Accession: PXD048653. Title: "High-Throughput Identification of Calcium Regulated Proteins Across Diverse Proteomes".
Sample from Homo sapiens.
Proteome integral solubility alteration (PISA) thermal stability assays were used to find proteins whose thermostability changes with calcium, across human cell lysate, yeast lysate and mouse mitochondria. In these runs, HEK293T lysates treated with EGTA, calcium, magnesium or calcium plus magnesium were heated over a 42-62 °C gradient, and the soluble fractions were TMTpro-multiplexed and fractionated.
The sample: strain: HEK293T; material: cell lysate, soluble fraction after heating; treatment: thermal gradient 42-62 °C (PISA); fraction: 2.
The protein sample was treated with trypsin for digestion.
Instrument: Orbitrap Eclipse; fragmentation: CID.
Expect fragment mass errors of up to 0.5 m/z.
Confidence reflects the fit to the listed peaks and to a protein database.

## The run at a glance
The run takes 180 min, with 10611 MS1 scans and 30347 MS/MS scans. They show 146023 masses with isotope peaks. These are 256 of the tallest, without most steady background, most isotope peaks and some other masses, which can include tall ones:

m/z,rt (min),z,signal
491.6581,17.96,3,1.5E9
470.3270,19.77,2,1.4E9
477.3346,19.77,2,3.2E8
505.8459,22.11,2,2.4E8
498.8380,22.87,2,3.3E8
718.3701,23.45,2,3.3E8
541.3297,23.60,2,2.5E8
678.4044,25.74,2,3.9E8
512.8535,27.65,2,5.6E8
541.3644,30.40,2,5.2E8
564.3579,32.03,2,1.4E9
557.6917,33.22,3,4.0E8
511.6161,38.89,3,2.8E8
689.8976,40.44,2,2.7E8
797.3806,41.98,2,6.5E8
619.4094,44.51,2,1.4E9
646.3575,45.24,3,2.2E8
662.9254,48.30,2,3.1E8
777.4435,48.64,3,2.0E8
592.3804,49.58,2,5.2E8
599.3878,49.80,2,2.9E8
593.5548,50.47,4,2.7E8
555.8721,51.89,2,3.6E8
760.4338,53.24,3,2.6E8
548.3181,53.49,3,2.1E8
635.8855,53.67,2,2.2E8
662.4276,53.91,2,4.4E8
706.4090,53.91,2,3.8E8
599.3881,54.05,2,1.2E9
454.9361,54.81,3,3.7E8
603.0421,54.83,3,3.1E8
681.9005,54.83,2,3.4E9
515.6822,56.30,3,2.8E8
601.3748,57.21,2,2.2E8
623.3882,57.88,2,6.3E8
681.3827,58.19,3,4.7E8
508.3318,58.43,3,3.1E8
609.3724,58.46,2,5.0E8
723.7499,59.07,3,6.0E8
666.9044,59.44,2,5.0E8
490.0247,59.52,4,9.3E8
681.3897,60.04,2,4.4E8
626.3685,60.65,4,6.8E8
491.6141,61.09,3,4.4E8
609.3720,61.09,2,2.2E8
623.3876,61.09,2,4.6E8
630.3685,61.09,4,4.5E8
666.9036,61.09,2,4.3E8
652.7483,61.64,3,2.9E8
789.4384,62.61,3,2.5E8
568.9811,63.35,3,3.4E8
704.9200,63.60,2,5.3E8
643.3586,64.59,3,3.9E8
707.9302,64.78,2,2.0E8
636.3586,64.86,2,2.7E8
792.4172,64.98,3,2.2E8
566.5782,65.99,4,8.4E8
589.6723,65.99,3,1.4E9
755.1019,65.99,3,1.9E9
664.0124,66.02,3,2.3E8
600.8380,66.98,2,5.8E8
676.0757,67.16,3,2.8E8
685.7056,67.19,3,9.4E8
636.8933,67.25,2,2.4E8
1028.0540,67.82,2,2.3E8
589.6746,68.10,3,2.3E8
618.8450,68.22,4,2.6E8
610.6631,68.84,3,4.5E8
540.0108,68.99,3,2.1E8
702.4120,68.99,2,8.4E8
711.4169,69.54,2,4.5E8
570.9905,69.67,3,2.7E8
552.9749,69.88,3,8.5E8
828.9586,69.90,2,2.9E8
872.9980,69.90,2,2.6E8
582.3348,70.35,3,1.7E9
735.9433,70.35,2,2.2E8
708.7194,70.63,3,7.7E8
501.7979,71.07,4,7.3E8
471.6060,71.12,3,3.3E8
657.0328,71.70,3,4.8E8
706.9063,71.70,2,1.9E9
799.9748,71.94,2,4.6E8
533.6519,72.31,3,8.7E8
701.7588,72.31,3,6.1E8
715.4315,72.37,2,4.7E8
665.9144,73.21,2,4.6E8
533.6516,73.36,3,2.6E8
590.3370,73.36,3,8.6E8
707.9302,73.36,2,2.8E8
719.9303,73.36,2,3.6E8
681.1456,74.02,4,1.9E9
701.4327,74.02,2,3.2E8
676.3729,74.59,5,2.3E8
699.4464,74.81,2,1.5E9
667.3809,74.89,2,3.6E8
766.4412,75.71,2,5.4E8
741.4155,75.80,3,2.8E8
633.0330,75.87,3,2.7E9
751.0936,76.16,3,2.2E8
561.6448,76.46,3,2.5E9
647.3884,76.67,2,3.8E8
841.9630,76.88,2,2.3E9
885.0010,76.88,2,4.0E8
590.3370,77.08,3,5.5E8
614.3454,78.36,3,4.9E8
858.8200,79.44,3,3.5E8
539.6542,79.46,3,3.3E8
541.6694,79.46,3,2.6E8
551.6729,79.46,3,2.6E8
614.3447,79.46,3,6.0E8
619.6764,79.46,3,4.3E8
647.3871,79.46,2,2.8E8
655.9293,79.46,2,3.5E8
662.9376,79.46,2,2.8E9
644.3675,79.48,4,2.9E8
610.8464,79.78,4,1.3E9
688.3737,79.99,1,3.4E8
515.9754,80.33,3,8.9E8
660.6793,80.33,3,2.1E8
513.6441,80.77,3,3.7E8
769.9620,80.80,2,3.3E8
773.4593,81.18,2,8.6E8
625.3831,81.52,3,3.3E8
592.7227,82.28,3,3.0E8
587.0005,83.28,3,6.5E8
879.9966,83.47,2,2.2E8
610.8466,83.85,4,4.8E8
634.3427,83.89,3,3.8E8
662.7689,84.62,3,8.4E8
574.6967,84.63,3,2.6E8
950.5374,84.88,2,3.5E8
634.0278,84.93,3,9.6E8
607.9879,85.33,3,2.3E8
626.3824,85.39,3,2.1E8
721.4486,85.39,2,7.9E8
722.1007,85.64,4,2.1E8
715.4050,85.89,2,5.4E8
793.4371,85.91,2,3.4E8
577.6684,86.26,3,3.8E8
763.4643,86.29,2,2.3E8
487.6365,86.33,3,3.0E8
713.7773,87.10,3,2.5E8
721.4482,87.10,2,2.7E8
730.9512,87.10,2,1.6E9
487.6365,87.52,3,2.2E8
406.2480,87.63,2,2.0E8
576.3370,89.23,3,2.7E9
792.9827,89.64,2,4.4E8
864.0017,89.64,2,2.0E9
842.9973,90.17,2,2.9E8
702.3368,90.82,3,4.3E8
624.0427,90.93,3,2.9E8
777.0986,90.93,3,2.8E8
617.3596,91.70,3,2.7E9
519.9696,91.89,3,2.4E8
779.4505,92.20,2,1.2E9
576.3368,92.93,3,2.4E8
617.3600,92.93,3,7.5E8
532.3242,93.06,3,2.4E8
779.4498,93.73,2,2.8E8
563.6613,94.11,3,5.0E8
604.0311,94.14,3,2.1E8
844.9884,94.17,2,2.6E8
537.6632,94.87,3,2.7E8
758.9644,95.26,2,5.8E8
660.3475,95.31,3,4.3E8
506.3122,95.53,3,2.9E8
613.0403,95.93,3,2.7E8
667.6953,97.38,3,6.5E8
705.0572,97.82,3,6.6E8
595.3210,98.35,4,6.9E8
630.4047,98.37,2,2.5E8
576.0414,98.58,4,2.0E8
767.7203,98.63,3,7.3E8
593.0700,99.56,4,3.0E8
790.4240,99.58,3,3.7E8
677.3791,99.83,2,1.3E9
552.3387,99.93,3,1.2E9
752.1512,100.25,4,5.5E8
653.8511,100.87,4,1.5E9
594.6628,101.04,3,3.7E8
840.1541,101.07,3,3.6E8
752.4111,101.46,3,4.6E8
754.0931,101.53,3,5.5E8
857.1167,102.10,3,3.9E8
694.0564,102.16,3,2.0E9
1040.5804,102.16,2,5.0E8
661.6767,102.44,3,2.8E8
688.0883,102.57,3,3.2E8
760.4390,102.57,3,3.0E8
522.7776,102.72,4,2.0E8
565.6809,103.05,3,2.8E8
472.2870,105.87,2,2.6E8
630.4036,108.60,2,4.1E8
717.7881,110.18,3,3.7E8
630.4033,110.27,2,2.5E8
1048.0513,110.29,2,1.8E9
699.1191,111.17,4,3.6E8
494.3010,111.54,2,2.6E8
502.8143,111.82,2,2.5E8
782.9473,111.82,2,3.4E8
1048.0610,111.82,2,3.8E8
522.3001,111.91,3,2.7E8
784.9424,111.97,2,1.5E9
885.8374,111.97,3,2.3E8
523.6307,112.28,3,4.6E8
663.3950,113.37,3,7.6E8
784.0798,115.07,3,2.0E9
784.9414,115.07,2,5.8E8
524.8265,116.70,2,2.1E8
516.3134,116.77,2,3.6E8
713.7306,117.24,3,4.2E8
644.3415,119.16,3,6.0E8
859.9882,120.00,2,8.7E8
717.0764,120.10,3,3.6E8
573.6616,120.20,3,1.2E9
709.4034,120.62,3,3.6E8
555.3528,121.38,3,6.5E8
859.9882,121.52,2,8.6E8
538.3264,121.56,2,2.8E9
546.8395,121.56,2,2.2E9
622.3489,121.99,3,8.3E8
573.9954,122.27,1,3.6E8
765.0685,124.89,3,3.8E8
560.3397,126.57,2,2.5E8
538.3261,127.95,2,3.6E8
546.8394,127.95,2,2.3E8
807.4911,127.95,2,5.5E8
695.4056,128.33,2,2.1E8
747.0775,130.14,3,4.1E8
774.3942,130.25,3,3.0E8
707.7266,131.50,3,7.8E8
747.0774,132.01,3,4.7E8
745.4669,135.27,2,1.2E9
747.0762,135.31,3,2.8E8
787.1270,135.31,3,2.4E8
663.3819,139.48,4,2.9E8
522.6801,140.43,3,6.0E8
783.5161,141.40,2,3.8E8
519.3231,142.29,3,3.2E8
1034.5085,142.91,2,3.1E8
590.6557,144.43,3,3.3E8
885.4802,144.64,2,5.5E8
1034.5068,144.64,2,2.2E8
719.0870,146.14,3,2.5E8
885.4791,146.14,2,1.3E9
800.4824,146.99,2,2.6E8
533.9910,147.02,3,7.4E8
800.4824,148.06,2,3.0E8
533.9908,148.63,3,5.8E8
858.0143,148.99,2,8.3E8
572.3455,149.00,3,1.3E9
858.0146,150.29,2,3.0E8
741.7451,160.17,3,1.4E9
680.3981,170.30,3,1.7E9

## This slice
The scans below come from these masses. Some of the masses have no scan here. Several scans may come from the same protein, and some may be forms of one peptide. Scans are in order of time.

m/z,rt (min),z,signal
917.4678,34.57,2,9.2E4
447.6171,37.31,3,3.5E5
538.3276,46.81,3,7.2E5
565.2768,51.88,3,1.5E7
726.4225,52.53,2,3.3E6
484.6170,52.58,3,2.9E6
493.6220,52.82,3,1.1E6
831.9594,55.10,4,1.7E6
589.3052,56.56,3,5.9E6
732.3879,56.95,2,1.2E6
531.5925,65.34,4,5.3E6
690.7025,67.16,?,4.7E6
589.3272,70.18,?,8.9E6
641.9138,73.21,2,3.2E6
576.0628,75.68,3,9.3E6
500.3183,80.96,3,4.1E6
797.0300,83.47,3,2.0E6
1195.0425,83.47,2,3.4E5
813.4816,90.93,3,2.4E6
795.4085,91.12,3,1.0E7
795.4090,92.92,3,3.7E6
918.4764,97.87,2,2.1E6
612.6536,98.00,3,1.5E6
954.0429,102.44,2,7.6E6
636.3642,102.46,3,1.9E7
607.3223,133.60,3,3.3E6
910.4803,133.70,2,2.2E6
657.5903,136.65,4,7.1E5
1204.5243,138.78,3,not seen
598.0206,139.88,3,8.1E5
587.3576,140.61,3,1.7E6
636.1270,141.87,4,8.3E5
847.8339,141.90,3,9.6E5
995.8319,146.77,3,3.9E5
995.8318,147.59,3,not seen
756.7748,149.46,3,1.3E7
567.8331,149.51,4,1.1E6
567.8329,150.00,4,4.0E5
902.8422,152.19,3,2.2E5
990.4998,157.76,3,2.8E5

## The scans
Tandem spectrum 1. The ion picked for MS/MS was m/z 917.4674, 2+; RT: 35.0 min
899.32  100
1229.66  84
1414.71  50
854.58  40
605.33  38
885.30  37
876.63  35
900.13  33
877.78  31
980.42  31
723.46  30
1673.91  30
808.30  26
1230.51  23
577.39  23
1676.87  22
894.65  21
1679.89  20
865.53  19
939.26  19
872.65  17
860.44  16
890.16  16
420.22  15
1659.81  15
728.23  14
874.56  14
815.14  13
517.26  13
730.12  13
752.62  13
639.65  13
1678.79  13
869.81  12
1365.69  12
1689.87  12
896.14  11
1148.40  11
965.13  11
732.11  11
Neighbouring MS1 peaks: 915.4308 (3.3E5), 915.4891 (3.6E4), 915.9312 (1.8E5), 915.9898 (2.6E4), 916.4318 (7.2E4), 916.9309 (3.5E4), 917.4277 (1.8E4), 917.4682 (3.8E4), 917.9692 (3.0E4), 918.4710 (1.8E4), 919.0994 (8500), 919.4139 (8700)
Ion assignments: y5 (723.46); y6 (854.58); y9 (1229.66); y11 (1414.71); b1 (420.22); b3 (605.33); b5 (865.53); b6 (980.42); b11-H2O (1365.69); a3 (577.39); y9 13C (1230.51)
Rank 1: [TMTpro]-DGQPYDMGGSAK[TMTpro]
Match probability: 90%

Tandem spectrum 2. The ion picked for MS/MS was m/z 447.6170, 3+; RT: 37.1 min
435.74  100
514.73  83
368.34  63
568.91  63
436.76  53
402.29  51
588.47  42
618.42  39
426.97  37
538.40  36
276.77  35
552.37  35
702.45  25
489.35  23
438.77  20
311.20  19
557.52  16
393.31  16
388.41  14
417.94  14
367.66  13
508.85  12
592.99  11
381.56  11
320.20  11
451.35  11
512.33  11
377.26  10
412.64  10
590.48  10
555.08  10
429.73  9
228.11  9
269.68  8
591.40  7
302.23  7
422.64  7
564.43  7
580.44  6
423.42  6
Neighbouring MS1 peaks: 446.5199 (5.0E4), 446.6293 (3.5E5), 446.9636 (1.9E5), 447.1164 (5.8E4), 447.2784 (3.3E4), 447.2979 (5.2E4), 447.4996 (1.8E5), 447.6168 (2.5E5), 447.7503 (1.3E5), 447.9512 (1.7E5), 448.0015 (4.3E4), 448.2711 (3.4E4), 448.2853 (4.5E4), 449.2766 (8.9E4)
Ion assignments: y1 (451.35); y2 (538.40); y2++ (269.68); y3++ (320.20); y4++ (377.26); y5++ (426.97); b2 (489.35); b3 (588.47); b4 (702.45); b5++ (402.29); y5-H2O++ (417.94); b5-H2O++ (393.31)
Rank 1: [TMTpro]-IAVNTSK[TMTpro]
Match probability: 99%

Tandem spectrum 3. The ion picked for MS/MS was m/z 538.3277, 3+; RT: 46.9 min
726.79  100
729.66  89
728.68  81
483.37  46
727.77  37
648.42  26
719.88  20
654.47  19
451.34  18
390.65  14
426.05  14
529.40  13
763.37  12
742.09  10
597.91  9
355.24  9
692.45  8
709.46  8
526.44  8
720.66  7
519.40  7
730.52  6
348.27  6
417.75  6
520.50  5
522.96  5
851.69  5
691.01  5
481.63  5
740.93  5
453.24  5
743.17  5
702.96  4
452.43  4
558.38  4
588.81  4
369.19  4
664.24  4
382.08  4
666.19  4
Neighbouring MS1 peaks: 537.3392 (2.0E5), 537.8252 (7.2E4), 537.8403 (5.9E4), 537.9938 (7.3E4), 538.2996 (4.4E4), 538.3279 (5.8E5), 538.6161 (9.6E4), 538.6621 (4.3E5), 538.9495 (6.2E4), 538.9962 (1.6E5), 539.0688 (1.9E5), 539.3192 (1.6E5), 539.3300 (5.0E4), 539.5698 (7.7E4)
Ion assignments: y5 (648.42); y6 (763.37); b2++ (426.05); b3++ (483.37); b5++ (597.91); b6++ (654.47); b7++ (719.88)
Rank 1: [TMTpro]-K[TMTpro]LDQTIMR
Match probability: 95%

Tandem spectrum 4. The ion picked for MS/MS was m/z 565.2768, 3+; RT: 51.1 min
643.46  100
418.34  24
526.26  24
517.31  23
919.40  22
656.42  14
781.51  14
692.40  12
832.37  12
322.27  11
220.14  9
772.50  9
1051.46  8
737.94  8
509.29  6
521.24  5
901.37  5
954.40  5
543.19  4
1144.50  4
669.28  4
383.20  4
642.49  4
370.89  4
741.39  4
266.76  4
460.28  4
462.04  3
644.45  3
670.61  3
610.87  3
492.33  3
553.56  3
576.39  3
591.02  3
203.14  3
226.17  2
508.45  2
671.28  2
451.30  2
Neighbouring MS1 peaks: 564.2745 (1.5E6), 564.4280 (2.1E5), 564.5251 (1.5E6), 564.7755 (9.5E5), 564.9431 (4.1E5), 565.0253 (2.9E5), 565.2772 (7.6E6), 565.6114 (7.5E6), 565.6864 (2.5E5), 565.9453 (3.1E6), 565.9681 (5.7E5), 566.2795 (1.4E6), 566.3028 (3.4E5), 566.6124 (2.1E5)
Ion assignments: y2 (220.14); y3 (383.20); y4 (543.19); y5 (671.28); y8 (954.40); y9 (1051.46); b1 (418.34); b3 (643.46); b3++ (322.27); b8++ (576.39); b9++ (656.42); b10++ (737.94); b11++ (781.51); y2-NH3 (203.14); y9-H2O++ (517.31); b11-H2O++ (772.50); y4-NH3 or y9++ (526.26); b3 13C (644.45)
Rank 1: [TMTpro]-LPQPPEGQC[Carbamidomethyl]YSN
Match probability: 99%

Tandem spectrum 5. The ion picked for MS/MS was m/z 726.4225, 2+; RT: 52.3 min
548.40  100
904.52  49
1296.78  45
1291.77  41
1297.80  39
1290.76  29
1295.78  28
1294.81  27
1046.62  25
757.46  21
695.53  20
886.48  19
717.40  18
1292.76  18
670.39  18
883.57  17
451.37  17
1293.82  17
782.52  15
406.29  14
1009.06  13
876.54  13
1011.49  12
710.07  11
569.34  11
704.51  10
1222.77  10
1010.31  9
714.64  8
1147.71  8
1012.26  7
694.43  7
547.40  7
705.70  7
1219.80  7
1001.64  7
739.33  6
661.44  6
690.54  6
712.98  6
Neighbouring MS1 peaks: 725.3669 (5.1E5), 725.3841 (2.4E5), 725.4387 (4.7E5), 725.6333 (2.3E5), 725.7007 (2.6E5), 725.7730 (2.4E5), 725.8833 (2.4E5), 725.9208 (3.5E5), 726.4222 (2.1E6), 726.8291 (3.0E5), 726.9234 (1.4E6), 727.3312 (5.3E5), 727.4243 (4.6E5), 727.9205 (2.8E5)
Ion assignments: y1 (451.37); y2 (548.40); y3 (695.53); y4 (782.52); y5 (883.57); y6 (1046.62); b1 (406.29); b2 (569.34); b3 (670.39); b4 (757.46); b5 (904.52); b6 (1001.64); b4-H2O (739.33); b5-H2O (886.48); a5 (876.54); precursor-H2O++ (717.40)
Rank 1: [TMTpro]-TYTSFPK[TMTpro]
Match probability: 99%

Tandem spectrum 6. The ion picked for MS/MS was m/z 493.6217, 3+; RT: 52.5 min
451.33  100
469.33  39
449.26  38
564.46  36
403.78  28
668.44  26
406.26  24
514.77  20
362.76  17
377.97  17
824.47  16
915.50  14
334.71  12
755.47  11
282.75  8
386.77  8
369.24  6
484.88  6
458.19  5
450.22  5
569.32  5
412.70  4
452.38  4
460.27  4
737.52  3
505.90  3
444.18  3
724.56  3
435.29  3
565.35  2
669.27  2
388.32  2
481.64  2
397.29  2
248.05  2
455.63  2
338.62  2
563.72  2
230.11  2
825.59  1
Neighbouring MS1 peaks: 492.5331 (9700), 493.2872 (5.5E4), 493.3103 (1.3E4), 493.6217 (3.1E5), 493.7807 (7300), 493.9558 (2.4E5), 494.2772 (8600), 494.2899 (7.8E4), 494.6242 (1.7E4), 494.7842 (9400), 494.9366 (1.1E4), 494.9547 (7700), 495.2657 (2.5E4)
Ion assignments: y1 (451.33); y2 (564.46); y2++ (282.75); y3 (724.56); y3++ (362.76); b2 (569.32); b3 (668.44); b3++ (334.71); b4 (755.47); b5 (915.50); b5++ (458.19); b6++ (514.77); b4-H2O (737.52); b4-H2O++ (369.24); b5-H2O++ (449.26); b6-H2O++ (505.90); b1 or y4++ (406.26); y1 13C (452.38); y2 13C (565.35); b3 13C (669.27)
Rank 1: [TMTpro]-TYVSC[Carbamidomethyl]LK[TMTpro]
Match probability: 99%

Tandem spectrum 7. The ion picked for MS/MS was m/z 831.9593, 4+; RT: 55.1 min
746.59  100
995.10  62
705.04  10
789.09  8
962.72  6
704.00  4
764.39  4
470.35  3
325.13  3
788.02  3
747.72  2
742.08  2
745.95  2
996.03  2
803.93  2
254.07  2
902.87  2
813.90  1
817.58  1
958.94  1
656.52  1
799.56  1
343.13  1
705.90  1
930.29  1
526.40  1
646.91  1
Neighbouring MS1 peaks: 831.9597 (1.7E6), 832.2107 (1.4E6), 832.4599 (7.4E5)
Ion assignments: y11++ (705.04); y13++ (789.09); y24+++ (962.72); y25+++ (995.10); b4-H2O (325.13)
Rank 1: [Acetyl]-AASAPPPPDK[TMTpro]LEGGGGPAPPPAPPSTGRK[TMTpro]
Match probability: 90%

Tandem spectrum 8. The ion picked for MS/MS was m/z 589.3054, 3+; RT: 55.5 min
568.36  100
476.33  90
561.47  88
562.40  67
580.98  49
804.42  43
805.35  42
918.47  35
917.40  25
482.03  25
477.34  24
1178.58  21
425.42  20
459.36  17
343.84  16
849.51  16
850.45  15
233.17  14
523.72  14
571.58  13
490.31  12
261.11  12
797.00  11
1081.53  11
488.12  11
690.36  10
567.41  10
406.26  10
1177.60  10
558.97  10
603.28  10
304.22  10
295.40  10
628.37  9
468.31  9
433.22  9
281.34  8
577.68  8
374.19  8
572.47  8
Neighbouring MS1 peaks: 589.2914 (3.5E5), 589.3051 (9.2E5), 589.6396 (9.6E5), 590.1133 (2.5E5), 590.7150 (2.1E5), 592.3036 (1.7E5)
Ion assignments: y2 (304.22); y3 (433.22); y5 (690.36); y6 (804.42); y7 (917.40); y9 (1177.60); b2 (476.33); b3++ (295.40); b4++ (343.84); b5 (849.51); b5++ (425.42); b6++ (482.03); b8++ (603.28); a3 (561.47); y7++ or b2-NH3 (459.36); b2 13C (477.34)
Rank 1: [TMTpro]-NGIPYLNQEEER
Match probability: 99%

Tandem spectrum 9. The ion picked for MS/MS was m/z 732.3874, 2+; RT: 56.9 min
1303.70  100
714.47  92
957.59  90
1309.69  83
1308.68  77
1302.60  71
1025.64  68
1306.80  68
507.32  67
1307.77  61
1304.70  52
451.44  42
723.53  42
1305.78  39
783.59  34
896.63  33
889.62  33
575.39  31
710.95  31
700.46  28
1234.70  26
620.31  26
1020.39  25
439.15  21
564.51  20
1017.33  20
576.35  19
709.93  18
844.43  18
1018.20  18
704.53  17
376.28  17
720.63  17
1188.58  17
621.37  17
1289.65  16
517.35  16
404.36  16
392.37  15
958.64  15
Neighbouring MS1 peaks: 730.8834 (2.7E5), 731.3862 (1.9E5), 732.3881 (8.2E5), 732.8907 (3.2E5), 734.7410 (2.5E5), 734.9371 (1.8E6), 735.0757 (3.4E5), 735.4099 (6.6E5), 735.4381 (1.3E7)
Ion assignments: y6 (844.43); y7 (957.59); b1 (392.37); b2 (507.32); b3 (620.31); b4 (783.59); b5 (896.63); b6 (1025.64); b7 (1188.58); b8 (1289.65); precursor-H2O++ (723.53); y7 13C (958.64)
Rank 1: [TMTpro]-SDIYLEYTR
Match probability: 99%

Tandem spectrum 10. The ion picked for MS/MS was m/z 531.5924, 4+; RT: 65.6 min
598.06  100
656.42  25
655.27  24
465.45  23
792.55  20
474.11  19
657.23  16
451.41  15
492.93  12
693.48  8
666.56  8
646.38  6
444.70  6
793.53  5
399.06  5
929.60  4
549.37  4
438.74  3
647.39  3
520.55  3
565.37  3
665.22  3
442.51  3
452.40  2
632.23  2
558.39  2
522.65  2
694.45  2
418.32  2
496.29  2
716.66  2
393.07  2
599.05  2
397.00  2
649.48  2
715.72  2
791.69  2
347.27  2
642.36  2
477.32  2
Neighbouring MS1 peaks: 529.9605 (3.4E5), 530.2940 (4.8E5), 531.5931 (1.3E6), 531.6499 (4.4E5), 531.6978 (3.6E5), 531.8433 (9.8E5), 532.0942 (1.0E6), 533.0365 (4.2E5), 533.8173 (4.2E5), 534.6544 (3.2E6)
Ion assignments: y1 (451.41); y2++ (442.51); y3++ (492.93); y5++ (598.06); y6++ (666.56); b2 (565.37); b3 (693.48); b4 (792.55); b5 (929.60); b5++ (465.45); b3 13C (694.45); b4 13C (793.53)
Rank 1: [TMTpro]-FIQVHPITK[TMTpro]K[TMTpro]
Match probability: 99%

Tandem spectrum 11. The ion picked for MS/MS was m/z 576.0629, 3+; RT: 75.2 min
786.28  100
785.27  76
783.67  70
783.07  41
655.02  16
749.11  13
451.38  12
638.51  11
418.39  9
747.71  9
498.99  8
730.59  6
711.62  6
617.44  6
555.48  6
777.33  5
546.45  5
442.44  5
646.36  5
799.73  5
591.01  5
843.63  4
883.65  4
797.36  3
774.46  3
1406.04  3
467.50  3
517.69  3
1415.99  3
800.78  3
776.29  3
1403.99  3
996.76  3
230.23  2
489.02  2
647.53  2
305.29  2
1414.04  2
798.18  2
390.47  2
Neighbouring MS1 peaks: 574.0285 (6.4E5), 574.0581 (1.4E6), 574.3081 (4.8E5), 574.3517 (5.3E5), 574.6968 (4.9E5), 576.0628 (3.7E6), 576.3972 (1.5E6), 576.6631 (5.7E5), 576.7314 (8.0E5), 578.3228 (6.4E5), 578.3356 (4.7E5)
Ion assignments: y1 (451.38); y2 (883.65); y2++ (442.44); y3 (996.76); y3++ (498.99); y4++ (555.48); y5++ (591.01); y6++ (655.02); b1 (418.39); b2 (546.45); b3 (617.44); b4 (730.59); b5 (843.63); b6++ (638.51); a1 (390.47)
Rank 1: [TMTpro]-LQAIIK[TMTpro]K[TMTpro]
Match probability: 99%

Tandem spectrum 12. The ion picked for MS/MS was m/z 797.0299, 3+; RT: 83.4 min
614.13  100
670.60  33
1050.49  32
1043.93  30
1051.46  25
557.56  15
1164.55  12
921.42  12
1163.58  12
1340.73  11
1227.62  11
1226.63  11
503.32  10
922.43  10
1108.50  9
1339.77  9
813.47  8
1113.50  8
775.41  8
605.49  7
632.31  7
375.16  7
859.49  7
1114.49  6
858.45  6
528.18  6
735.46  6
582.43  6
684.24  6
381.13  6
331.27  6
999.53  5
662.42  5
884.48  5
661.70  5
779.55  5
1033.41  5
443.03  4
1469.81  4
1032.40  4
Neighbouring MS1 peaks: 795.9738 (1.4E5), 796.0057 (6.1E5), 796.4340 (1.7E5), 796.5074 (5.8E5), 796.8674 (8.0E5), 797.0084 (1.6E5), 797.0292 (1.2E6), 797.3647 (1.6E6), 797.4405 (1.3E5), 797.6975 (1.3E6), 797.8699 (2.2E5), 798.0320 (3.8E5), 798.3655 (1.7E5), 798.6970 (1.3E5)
Ion assignments: y3 (375.16); y4 (503.32); y5 (632.31); y7 (921.42); y8 (1050.49); y9 (1163.58); y9++ (582.43); b4 (813.47); b5 (884.48); b6 (999.53); b7 (1113.50); b7++ (557.56); b8 (1226.63); b8++ (614.13); b9 (1339.77); b9++ (670.60); b15++ (1043.93); y6-NH3 (775.41); y8-H2O (1032.40); y8-NH3 (1033.41); y8 13C (1051.46); b7 13C (1114.49)
Rank 1: [TMTpro]-YSEEAN[Deamidated]NLIEEC[Carbamidomethyl]EQAER
Match probability: 85%
Not ruled out: [TMTpro]-YSEEANN[Deamidated]LIEEC[Carbamidomethyl]EQAER (confidence 15%)
The site of the modification is ambiguous.

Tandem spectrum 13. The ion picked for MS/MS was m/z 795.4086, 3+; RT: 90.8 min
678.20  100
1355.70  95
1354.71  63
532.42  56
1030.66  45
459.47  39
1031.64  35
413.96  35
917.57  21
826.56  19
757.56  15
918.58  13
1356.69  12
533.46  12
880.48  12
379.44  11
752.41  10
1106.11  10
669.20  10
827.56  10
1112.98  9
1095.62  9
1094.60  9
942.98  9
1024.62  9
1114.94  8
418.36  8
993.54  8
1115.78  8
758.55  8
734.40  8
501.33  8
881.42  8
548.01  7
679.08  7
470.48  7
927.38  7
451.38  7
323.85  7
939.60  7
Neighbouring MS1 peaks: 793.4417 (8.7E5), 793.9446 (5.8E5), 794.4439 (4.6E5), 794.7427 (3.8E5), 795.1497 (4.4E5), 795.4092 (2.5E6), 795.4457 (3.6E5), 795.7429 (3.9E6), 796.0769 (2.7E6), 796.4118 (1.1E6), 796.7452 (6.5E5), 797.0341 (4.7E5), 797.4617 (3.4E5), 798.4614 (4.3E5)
Ion assignments: y3 (501.33); y5 (752.41); y6 (880.48); y7 (993.54); y8 (1094.60); y8++ (548.01); y10 (1354.71); y10++ (678.20); y14++ (927.38); b1 (418.36); b2 (532.42); b4 (757.56); b4++ (379.44); b5 (917.57); b5++ (459.47); b6 (1030.66); b13++ (942.98); b2 13C (533.46); b4 13C (758.55); y6 13C (881.42); b5 13C (918.58); b6 13C (1031.64)
Rank 1: [TMTpro]-LNPQC[Carbamidomethyl]IPYTLQNHYYR
Match probability: 99%

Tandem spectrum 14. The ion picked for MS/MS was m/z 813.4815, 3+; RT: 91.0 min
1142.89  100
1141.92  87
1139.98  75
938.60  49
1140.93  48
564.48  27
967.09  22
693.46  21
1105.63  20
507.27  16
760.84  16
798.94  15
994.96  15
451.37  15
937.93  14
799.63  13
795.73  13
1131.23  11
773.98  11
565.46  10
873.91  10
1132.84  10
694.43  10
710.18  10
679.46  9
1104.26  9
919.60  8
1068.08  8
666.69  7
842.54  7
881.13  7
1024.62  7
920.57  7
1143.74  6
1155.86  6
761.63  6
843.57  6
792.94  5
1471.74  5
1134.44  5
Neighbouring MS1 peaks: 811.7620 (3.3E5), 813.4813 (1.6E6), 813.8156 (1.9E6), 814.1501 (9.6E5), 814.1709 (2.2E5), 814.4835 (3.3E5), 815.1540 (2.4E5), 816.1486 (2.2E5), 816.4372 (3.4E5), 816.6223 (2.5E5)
Ion assignments: y1 (451.37); y2 (564.48); y3 (679.46); y4 (842.54); y6++ (666.69); y7++ (710.18); y8++ (760.84); y10++ (873.91); y12++ (967.09); b2 (507.27); b4 (693.46); b6 (919.60); b10++ (798.94); b12++ (937.93); b13++ (994.96); y2 13C (565.46); b4 13C (694.43)
Rank 1: [TMTpro]-SDSVLLTSGK[TMTpro]YDLK[TMTpro]
Match probability: 99%

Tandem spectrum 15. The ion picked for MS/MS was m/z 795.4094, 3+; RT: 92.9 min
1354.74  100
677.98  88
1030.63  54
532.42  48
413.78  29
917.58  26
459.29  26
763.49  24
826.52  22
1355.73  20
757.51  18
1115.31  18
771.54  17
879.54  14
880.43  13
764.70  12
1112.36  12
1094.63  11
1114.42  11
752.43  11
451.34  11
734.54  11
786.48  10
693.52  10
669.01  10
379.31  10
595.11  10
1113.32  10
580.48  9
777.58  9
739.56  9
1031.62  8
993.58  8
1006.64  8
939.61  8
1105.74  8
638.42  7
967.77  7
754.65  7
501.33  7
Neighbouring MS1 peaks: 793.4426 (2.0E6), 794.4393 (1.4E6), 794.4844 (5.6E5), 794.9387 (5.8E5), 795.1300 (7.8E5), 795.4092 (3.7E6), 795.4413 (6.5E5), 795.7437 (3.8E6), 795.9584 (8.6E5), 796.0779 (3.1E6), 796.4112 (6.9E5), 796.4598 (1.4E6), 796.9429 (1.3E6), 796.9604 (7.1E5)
The same precursor as scan 13, but 2 min later. Recurring here: scan 13's b6, y3, y5, y6, y7, y8, y10 and y10++.
Ion assignments: y3 (501.33); y4 (638.42); y5 (752.43); y6 (880.43); y7 (993.58); y8 (1094.63); y10 (1354.74); y10++ (677.98); y11++ (734.54); b2 (532.42); b4 (757.51); b4++ (379.31); b5 (917.58); b5++ (459.29); b6 (1030.63); b15++ (1105.74); y10-H2O++ (669.01); b4-H2O (739.56); b6 13C (1031.62); y10 13C (1355.73)
Rank 1: [TMTpro]-LNPQC[Carbamidomethyl]IPYTLQNHYYR
Match probability: 99%

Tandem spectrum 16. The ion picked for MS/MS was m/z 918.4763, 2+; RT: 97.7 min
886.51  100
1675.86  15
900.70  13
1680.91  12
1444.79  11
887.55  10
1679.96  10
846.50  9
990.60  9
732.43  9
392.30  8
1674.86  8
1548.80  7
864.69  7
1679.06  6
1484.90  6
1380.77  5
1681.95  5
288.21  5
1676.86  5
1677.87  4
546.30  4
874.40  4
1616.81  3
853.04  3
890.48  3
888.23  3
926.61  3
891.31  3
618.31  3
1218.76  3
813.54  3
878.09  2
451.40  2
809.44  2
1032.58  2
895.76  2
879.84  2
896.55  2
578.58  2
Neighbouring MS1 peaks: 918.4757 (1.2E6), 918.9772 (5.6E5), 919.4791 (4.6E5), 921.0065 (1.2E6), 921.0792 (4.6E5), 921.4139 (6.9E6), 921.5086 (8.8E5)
Ion assignments: y2 (288.21); y9 (990.60); y11 (1218.76); y13 (1444.79); b1 (392.30); b3 (618.31); b5 (846.50); b12 (1548.80); y8-H2O++ (451.40)
Rank 1: [TMTpro]-SPELDAM[Oxidation]AALNDIR
Match probability: 90%

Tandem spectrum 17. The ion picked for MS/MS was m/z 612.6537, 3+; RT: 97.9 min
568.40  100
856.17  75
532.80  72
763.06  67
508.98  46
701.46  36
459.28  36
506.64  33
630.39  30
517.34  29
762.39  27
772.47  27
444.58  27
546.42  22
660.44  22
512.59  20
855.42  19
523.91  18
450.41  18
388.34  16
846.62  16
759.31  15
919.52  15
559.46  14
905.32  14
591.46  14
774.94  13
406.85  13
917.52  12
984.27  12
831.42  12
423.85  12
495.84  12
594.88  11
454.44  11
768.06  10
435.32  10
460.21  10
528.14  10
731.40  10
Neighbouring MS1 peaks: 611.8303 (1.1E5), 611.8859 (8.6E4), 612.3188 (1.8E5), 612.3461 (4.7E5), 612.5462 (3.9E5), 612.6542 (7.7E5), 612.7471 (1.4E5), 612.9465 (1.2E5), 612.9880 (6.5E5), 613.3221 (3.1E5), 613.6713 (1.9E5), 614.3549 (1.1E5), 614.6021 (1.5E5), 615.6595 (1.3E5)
Ion assignments: y4 (517.34); y5 (630.39); y6 (701.46); y7 (772.47); y8 (919.52); y9++ (495.84); b4 (731.40); b5 (846.62); b6 (917.52); b6++ (459.28); b7++ (532.80); b8++ (568.40); b10++ (660.44); b12++ (774.94); b13++ (831.42); b7-H2O++ (523.91); b8-H2O++ (559.46); b9-H2O++ (594.88)
Rank 1: [TMTpro]-SPELDAM[Oxidation]AALNDIR
Match probability: 90%

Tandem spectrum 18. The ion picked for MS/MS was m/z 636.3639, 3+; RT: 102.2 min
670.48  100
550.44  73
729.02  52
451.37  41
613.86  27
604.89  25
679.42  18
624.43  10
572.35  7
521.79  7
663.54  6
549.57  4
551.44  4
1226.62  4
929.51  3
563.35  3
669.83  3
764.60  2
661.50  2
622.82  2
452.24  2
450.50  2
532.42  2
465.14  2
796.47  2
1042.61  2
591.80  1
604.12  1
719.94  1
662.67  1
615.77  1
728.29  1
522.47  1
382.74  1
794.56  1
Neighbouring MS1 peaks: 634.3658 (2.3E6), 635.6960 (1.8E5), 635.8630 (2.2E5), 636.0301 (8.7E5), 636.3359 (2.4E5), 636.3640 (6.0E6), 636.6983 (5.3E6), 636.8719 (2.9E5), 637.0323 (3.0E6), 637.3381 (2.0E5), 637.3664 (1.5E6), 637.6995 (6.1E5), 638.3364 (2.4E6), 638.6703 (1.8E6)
Ion assignments: y1 (451.37); y2 (550.44); y3 (663.54); y4 (764.60); b5 (929.51); b6 (1042.61); b6++ (521.79); b7++ (572.35); b8++ (622.82); b9++ (679.42); b10++ (729.02); b7-H2O++ (563.35); b8-H2O (1226.62); b8-H2O++ (613.86); b9-H2O++ (670.48); y1 13C (452.24); y2 13C (551.44)
Rank 1: [TMTpro]-VYSC[Carbamidomethyl]DLTTLVK[TMTpro]
Match probability: 99%

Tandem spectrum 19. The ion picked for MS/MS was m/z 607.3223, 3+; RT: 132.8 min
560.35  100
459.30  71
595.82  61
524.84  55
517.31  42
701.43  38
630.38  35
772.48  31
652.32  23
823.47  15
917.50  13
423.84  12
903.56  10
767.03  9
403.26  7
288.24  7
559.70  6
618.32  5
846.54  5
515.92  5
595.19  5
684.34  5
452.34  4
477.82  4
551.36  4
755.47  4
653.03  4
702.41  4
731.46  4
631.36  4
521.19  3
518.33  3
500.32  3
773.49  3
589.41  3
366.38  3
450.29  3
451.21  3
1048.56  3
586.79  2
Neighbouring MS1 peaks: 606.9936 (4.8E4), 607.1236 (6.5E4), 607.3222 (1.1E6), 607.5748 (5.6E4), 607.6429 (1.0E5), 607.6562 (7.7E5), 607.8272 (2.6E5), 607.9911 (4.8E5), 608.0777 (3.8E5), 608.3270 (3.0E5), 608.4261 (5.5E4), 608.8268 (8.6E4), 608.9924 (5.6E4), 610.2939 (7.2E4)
Relative to scan 16, the neutral mass is about 15.99 Da lighter. Recurring here: scan 16's b3, b5 and y2.
Ion assignments: y2 (288.24); y3 (403.26); y4 (517.31); y5 (630.38); y6 (701.43); y7 (772.48); y8 (903.56); y8++ (452.34); b3 (618.32); b4 (731.46); b5 (846.54); b5++ (423.84); b6 (917.50); b6++ (459.30); b7 (1048.56); b7++ (524.84); b8++ (560.35); b9++ (595.82); b10++ (652.32); b12++ (767.03); b13++ (823.47); y4-NH3 (500.32); y7-NH3 (755.47); b7-H2O++ (515.92); b8-H2O++ (551.36); b9-H2O++ (586.79); y4 13C (518.33); y5 13C (631.36); y6 13C (702.41); y7 13C (773.49)
Rank 1: [TMTpro]-SPELDAMAALNDIR
Match probability: 99%

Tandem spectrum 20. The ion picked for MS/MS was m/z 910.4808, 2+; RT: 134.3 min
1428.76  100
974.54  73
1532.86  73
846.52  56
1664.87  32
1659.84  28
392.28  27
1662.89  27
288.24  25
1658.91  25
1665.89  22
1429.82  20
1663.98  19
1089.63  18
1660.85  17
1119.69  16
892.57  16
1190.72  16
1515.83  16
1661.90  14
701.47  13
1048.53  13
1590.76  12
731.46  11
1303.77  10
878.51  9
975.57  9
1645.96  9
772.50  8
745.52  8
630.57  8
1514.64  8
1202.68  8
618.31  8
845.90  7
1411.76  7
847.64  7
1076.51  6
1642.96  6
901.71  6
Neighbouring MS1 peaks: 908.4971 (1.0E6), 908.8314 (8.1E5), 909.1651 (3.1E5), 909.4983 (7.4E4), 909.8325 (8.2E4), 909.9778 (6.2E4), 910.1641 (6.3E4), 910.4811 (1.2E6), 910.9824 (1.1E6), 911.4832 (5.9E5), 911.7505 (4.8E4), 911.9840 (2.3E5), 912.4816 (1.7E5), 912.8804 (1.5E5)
Same neutral mass as scan 19, in a different charge state, but 2 min later. Recurring here: scan 19's b3, b4, b5, b7, y2, y5, y6 and y7.
Ion assignments: y2 (288.24); y5 (630.57); y6 (701.47); y7 (772.50); y9 (974.54); y10 (1089.63); y11 (1202.68); y13 (1428.76); b1 (392.28); b3 (618.31); b4 (731.46); b5 (846.52); b7 (1048.53); b8 (1119.69); b9 (1190.72); b10 (1303.77); b12 (1532.86); b13 (1645.96); y13-NH3 (1411.76); b12-NH3 (1515.83); precursor-H2O++ (901.71); b5 13C (847.64); y9 13C (975.57); y13 13C (1429.82)
Rank 1: [TMTpro]-SPELDAMAALNDIR
Match probability: 99%

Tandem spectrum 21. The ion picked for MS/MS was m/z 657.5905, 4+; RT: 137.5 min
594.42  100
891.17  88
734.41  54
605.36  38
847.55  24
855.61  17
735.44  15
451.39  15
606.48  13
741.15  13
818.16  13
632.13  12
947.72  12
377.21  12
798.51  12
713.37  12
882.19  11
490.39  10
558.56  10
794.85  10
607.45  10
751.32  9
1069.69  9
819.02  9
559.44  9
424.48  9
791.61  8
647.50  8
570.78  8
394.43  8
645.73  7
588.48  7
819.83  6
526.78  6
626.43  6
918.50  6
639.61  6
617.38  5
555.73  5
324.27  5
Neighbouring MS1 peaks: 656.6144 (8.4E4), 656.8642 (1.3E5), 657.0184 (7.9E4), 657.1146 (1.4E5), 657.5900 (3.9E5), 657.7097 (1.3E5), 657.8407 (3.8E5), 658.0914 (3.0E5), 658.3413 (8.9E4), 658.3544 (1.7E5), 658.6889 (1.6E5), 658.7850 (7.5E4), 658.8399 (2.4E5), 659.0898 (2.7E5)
Ion assignments: y3 (377.21); y4 (490.39); y5 (605.36); y6 (734.41); y7 (847.55); y7++ (424.48); y8 (918.50); b10++ (741.15); b11++ (798.51); b12++ (855.61); b13++ (891.17); b14++ (947.72); b16++ (1069.69); y5-NH3 (588.48); b13-H2O++ (882.19); y5 13C (606.48); y6 13C (735.44)
Rank 1: [TMTpro]-EVLLLHNNDQDNALEDLMAR
Match probability: 90%

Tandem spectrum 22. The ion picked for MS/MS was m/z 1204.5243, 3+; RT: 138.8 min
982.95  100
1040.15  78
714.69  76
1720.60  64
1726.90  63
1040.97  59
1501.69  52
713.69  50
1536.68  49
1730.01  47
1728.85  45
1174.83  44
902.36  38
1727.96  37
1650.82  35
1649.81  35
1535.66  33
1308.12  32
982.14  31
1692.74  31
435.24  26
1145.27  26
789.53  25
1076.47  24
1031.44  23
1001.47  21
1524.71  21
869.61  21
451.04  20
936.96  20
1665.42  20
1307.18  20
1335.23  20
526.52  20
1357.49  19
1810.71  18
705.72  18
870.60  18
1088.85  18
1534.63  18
Ion assignments: y6 (869.61); y14++ (902.36); y15++ (982.14); y21++ (1307.18); b4++ (451.04); b10 (1534.63); b11 (1649.81); y12-NH3 (1524.71); y3-NH3 or y6++ (435.24); b11 13C (1650.82)
Rank 1: [TMTpro]-C[Carbamidomethyl]FC[Carbamidomethyl]QVSGYLDDC[Carbamidomethyl]TC[Carbamidomethyl]DVETIDRFNNYR
Match probability: 60%
Not ruled out: something else (confidence 40%)

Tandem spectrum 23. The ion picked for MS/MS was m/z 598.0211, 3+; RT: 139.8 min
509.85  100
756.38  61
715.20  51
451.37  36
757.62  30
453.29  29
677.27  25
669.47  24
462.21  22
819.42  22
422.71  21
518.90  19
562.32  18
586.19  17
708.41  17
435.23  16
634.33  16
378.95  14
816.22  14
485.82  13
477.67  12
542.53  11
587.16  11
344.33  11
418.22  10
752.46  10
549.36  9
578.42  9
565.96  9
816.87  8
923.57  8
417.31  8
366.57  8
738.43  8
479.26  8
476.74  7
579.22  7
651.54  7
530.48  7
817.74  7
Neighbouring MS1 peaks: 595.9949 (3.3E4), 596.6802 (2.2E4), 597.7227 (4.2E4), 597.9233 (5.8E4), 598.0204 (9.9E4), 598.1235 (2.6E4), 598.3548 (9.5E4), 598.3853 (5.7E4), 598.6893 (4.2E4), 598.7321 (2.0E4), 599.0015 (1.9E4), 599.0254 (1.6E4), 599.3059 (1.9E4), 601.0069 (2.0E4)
Ion assignments: y1 (451.37); y2 (669.47); y3 (756.38); y3++ (378.95); y4++ (435.23); y5++ (485.82); b1 (418.22); b5 (923.57); b5++ (462.21); b6++ (518.90); b7++ (562.32); y3-H2O (738.43); y5-H2O++ (476.74); b5-H2O++ (453.29); b6-H2O++ (509.85)
Rank 1: [TMTpro]-LIYQTLSW[Dioxidation]K[TMTpro]
Match probability: 90%

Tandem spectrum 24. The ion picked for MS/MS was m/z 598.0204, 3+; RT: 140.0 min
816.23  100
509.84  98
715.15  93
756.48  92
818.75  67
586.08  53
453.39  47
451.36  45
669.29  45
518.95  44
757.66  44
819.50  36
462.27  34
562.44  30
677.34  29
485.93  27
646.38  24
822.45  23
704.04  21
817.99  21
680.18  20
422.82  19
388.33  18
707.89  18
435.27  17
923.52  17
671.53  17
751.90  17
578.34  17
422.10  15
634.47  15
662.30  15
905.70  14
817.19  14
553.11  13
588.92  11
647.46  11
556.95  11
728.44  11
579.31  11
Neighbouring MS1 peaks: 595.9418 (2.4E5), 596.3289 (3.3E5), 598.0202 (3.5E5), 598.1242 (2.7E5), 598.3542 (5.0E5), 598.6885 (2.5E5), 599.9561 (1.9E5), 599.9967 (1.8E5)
The same precursor as scan 23 and at about the same time. The peaks in common include that scan's b5++, b6++, b7++, y1, y2, y3, y4++ and y5++.
Ion assignments: y1 (451.36); y2 (669.29); y3 (756.48); y4++ (435.27); y5++ (485.93); b4 (822.45); b5 (923.52); b5++ (462.27); b6++ (518.95); b7++ (562.44); b8++ (671.53); b5-H2O++ (453.39); b6-H2O++ (509.84); y3 13C (757.66)
Rank 1: [TMTpro]-LIYQTLSW[Dioxidation]K[TMTpro]
Match probability: 90%

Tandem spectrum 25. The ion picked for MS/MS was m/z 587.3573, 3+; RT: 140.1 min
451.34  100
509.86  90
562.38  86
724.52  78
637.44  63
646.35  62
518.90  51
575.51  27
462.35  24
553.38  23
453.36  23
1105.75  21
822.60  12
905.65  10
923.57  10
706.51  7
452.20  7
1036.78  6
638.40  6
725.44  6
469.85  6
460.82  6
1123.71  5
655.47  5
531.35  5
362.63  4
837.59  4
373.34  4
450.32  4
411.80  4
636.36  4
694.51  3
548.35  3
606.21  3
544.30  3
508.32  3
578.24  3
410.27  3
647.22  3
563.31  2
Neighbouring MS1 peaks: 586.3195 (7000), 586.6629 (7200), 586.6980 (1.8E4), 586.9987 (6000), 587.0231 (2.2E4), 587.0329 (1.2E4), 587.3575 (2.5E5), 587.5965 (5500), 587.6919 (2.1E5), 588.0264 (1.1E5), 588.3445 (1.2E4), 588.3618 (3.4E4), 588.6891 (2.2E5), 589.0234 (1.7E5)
Relative to scan 24, this peptide measures about 31.99 Da lighter. Recurring here: that scan's b4, b5, b5++, b6++, b7++ and y1. Moved by the same mass, divided by the ion's charge: that scan's b8++ to 655.47, y2 to 637.44, y3 to 724.52, y5++ to 469.85.
Ion assignments: y1 (451.34); y2 (637.44); y3 (724.52); y4 (837.59); y5++ (469.85); b2 (531.35); b3 (694.51); b4 (822.60); b4++ (411.80); b5 (923.57); b5++ (462.35); b6 (1036.78); b6++ (518.90); b7 (1123.71); b7++ (562.38); b8++ (655.47); y3-H2O (706.51); y4-H2O++ (410.27); y5-H2O++ (460.82); b5-H2O (905.65); b5-H2O++ (453.36); b6-H2O++ (509.86); b7-H2O (1105.75); b7-H2O++ (553.38); b8-H2O++ (646.35); y1 13C (452.20); y2 13C (638.40); y3 13C (725.44)
Rank 1: [TMTpro]-LIYQTLSWK[TMTpro]
Match probability: 99%

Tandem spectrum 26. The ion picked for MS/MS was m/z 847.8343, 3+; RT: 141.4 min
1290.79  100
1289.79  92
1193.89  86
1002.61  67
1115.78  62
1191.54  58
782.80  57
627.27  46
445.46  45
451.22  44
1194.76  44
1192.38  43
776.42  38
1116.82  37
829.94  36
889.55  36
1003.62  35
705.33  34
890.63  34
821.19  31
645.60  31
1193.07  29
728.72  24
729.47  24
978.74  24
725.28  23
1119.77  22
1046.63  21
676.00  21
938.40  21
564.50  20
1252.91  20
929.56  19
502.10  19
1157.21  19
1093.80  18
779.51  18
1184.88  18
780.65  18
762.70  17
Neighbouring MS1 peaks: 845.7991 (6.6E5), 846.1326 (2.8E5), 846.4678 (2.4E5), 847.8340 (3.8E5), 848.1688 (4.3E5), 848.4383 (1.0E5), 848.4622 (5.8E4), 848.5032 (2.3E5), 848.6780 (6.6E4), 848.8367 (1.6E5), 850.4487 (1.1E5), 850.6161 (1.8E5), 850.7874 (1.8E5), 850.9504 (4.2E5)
Ion assignments: y1 (451.22); y2 (564.50); y4 (779.51); y6 (978.74); y7 (1093.80); y9 (1289.79); y9++ (645.60); b4 (705.33); b5 (776.42); b6 (889.55); b7 (1002.61); b7++ (502.10); b8 (1115.78); b9 (1252.91); b9++ (627.27); b11++ (725.28); b12++ (782.80); b7 13C (1003.62); b8 13C (1116.82)
Rank 1: [TMTpro]-SAELALLLHPVDQANTLK[TMTpro]
Match probability: 99%

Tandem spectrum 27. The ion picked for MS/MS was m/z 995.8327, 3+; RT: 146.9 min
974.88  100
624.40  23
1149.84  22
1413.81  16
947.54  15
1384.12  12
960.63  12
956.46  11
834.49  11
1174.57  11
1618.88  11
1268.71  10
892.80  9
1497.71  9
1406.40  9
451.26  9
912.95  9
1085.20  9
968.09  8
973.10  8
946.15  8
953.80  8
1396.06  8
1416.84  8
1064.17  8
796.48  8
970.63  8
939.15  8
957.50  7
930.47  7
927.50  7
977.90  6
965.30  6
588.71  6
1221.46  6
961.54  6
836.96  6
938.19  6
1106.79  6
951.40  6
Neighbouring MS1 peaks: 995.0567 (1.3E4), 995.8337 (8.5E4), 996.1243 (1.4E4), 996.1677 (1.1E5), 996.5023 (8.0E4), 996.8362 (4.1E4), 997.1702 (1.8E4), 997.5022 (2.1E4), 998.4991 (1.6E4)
Ion assignments: y1 (451.26); y4 (796.48); y5 (956.46); y7 (1221.46); y9 (1497.71); y13++ (970.63); b3 (624.40); b5 (834.49); b6 (947.54); b14++ (951.40); y5 13C (957.50)
Rank 1: [TMTpro]-GFDPLLVEEALEM[Oxidation]HQC[Carbamidomethyl]SEEK[TMTpro]
Match probability: 99%

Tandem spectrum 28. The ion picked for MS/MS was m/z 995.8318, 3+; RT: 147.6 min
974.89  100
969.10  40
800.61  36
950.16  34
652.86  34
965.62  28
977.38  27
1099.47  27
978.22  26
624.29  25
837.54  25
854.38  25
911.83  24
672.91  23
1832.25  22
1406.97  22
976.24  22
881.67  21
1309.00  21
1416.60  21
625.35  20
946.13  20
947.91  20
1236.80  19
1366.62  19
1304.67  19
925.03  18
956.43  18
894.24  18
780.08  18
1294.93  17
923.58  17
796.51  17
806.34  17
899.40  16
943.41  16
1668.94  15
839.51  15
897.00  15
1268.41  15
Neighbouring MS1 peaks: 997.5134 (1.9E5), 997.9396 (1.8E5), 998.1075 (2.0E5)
The same precursor as scan 27. Shared peaks include scan 27's b3, y4 and y5.
Ion assignments: y4 (796.51); y5 (956.43); b3 (624.29); b9 (1304.67); b9++ (652.86); b19++ (1268.41); y12-H2O++ (897.00); b12-H2O++ (800.61); y10++ or a5 (806.34)
Rank 1: [TMTpro]-GFDPLLVEEALEM[Oxidation]HQC[Carbamidomethyl]SEEK[TMTpro]
Match probability: 90%

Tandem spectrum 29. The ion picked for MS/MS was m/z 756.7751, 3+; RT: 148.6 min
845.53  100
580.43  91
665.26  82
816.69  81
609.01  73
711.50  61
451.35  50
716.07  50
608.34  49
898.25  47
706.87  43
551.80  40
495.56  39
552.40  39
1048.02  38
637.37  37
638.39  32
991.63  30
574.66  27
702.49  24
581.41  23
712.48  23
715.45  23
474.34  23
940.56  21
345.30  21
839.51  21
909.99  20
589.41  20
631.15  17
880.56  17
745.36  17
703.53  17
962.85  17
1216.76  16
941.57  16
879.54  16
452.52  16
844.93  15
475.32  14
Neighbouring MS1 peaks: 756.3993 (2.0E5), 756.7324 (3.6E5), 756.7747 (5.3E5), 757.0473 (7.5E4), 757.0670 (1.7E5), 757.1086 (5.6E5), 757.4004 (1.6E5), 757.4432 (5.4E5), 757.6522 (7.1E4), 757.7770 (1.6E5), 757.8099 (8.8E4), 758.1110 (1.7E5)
Ion assignments: y1 (451.35); y2 (580.43); y3 (711.50); y4 (839.51); y5 (940.56); b7++ (551.80); b8++ (608.34); b9++ (665.26); b10++ (715.45); b12++ (844.93); y1 13C (452.52); y2 13C (581.41); y3 13C (712.48); y5 13C (941.57)
Rank 1: [TMTpro]-QLLSNELLLTQMEK[TMTpro]
Match probability: 90%

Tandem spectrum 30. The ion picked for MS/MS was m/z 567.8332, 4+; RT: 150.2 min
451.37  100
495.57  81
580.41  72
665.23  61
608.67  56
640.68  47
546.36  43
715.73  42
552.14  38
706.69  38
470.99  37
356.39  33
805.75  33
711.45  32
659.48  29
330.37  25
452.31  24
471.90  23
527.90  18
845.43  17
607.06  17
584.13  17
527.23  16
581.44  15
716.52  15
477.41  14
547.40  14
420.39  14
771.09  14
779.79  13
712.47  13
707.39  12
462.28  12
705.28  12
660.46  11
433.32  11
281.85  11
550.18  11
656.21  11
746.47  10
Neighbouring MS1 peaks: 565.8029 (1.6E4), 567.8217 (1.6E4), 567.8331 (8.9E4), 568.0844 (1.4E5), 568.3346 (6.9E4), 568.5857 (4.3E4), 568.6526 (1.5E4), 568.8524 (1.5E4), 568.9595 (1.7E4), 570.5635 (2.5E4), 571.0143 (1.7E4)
The same neutral mass as scan 29, at another charge, but 2 min later. Shared peaks include scan 29's b7++, b8++, b9++, b10++, y1, y2 and y3.
Ion assignments: y1 (451.37); y2 (580.41); y3 (711.45); y3++ (356.39); y4++ (420.39); y5++ (470.99); y7++ (584.13); y8++ (640.68); y9++ (705.28); y11++ (805.75); b1 (433.32); b2 (546.36); b3 (659.48); b4 (746.47); b7++ (552.14); b8++ (608.67); b9++ (665.23); b10++ (715.73); b11++ (779.79); b10-H2O++ (706.69); y1 13C (452.31); b2 13C (547.40); y2 13C (581.44); b3 13C (660.46); y3 13C (712.47)
Rank 1: [TMTpro]-QLLSNELLLTQMEK[TMTpro]
Match probability: 99%

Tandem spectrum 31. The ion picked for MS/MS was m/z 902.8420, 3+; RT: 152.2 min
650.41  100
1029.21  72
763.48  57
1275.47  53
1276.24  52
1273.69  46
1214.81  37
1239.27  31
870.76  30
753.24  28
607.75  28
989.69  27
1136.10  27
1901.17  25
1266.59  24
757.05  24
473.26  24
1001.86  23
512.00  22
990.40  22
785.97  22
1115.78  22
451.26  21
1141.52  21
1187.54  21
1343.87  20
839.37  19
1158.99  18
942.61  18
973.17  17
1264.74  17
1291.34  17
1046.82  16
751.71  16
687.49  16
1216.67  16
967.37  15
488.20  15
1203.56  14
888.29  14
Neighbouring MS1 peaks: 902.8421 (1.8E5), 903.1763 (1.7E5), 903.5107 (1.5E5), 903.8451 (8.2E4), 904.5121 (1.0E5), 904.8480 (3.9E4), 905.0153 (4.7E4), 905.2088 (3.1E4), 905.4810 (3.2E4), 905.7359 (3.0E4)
Ion assignments: y5++ (473.26); y8 (1214.81); y9 (1343.87); y11++ (785.97); y15++ (1029.21); b3 (650.41); b4 (763.48); b15++ (1001.86); b17++ (1266.59); y3-NH3 (687.49); y2 or y8++ (607.75)
Rank 1: [TMTpro]-VMDIPYLNLEGPDLQPK[TMTpro]R
Match probability: 90%

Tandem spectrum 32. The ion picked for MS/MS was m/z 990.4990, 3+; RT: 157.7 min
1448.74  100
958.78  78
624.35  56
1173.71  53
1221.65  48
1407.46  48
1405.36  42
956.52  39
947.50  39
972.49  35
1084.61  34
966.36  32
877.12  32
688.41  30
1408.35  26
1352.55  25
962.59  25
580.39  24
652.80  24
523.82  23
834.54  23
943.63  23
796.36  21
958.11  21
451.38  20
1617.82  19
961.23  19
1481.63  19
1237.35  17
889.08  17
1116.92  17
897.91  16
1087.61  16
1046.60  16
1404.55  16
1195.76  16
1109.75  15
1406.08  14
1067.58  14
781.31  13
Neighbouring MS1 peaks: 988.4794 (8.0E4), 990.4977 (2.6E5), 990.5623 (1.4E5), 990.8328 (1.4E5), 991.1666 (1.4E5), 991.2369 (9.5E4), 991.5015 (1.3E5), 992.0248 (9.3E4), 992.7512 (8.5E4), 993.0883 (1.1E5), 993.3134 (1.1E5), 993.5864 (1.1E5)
Against scan 28, this peptide measures about 16.00 Da lighter. The peaks in common include scan 28's b3, y4 and y5.
Ion assignments: y1 (451.38); y2 (580.39); y4 (796.36); y5 (956.52); y6 (1084.61); y7 (1221.65); y8 (1352.55); y9 (1481.63); y12++ (897.91); y13++ (962.59); y17++ (1173.71); b3 (624.35); b5 (834.54); b6 (947.50); b7 (1046.60); b7++ (523.82); b10++ (688.41); b12 (1617.82); b14++ (943.63); b16++ (1087.61); b18++ (1195.76); y6-NH3 (1067.58); y12-H2O++ (889.08)
Rank 1: [TMTpro]-GFDPLLVEEALEMHQC[Carbamidomethyl]SEEK[TMTpro]
Match probability: 99%

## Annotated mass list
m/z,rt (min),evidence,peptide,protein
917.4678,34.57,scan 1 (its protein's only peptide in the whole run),[TMTpro]-DGQPYDMGGSAK[TMTpro],RECQL5 (rests on one peptide)
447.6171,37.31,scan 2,[TMTpro]-IAVNTSK[TMTpro],PARN
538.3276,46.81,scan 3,[TMTpro]-K[TMTpro]LDQTIMR,SMARCD1 (or a close relative)
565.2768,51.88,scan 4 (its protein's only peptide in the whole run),[TMTpro]-LPQPPEGQC[Carbamidomethyl]YSN,UBE2V1 (rests on one peptide)
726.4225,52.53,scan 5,[TMTpro]-TYTSFPK[TMTpro],BLTP3B
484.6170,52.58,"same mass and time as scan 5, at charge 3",[TMTpro]-TYTSFPK[TMTpro],BLTP3B
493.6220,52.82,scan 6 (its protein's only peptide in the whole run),[TMTpro]-TYVSC[Carbamidomethyl]LK[TMTpro],AKAP1 (rests on one peptide)
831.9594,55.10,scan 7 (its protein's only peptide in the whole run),[Acetyl]-AASAPPPPDK[TMTpro]LEGGGGPAPPPAPPSTGRK[TMTpro],PYGO2 (rests on one peptide)
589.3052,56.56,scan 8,[TMTpro]-NGIPYLNQEEER,PARN
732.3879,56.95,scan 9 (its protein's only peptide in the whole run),[TMTpro]-SDIYLEYTR,AXIN1 (rests on one peptide)
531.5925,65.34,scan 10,[TMTpro]-FIQVHPITK[TMTpro]K[TMTpro],RBM12
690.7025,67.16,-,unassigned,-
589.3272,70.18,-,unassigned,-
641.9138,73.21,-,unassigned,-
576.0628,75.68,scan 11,[TMTpro]-LQAIIK[TMTpro]K[TMTpro],RCN2
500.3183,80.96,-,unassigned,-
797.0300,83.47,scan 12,[TMTpro]-YSEEAN[Deamidated]NLIEEC[Carbamidomethyl]EQAER (site uncertain),ERO1A
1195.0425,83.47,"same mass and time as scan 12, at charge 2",[TMTpro]-YSEEAN[Deamidated]NLIEEC[Carbamidomethyl]EQAER (site uncertain),ERO1A
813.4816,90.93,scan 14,[TMTpro]-SDSVLLTSGK[TMTpro]YDLK[TMTpro],BLTP3B
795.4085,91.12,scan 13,[TMTpro]-LNPQC[Carbamidomethyl]IPYTLQNHYYR,PARN
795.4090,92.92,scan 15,[TMTpro]-LNPQC[Carbamidomethyl]IPYTLQNHYYR,PARN
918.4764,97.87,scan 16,[TMTpro]-SPELDAM[Oxidation]AALNDIR,CHN1
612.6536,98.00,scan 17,[TMTpro]-SPELDAM[Oxidation]AALNDIR,CHN1
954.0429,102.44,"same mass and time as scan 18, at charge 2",[TMTpro]-VYSC[Carbamidomethyl]DLTTLVK[TMTpro],CHN1
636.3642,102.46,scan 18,[TMTpro]-VYSC[Carbamidomethyl]DLTTLVK[TMTpro],CHN1
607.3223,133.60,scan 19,[TMTpro]-SPELDAMAALNDIR,CHN1
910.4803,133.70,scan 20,[TMTpro]-SPELDAMAALNDIR,CHN1
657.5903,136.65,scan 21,[TMTpro]-EVLLLHNNDQDNALEDLMAR,UBAP1
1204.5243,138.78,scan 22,[TMTpro]-C[Carbamidomethyl]FC[Carbamidomethyl]QVSGYLDDC[Carbamidomethyl]TC[Carbamidomethyl]DVETIDRFNNYR (uncertain),"ERO1A, if the peptide is right"
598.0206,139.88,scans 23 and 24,[TMTpro]-LIYQTLSW[Dioxidation]K[TMTpro],PARN
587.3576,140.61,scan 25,[TMTpro]-LIYQTLSWK[TMTpro],PARN
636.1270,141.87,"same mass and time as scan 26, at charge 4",[TMTpro]-SAELALLLHPVDQANTLK[TMTpro],BLTP3B
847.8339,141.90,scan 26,[TMTpro]-SAELALLLHPVDQANTLK[TMTpro],BLTP3B
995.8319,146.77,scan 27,[TMTpro]-GFDPLLVEEALEM[Oxidation]HQC[Carbamidomethyl]SEEK[TMTpro],UBAP1
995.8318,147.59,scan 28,[TMTpro]-GFDPLLVEEALEM[Oxidation]HQC[Carbamidomethyl]SEEK[TMTpro],UBAP1
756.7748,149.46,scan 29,[TMTpro]-QLLSNELLLTQMEK[TMTpro],XPO5
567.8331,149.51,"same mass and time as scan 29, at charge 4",[TMTpro]-QLLSNELLLTQMEK[TMTpro],XPO5
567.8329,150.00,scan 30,[TMTpro]-QLLSNELLLTQMEK[TMTpro],XPO5
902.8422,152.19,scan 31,[TMTpro]-VMDIPYLNLEGPDLQPK[TMTpro]R,PARN
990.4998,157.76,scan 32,[TMTpro]-GFDPLLVEEALEMHQC[Carbamidomethyl]SEEK[TMTpro],UBAP1

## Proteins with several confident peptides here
- Scans 2, 8, 13, 15, 23, 24, 25 and 31: 5 peptides of Poly(A)-specific ribonuclease PARN (PARN, O95453). These scans cover residues 129-140, 212-220, 427-444, 493-499 and 539-554 of its 639 residues.
- Scans 5, 14 and 26: 3 peptides of Bridge-like lipid transfer protein family member 3B (BLTP3B, A0JNW5). These scans cover residues 639-645, 866-883 and 1377-1390 of its 1464 residues.
- Scans 16, 17, 18, 19 and 20: 2 peptides of N-chimaerin (CHN1, P15882). These scans cover residues 265-275 and 429-442 of its 459 residues.
- Scans 21, 27, 28 and 32: 2 peptides of Ubiquitin-associated protein 1 (UBAP1, Q9NZ09). These scans cover residues 437-456 and 479-498 of its 502 residues.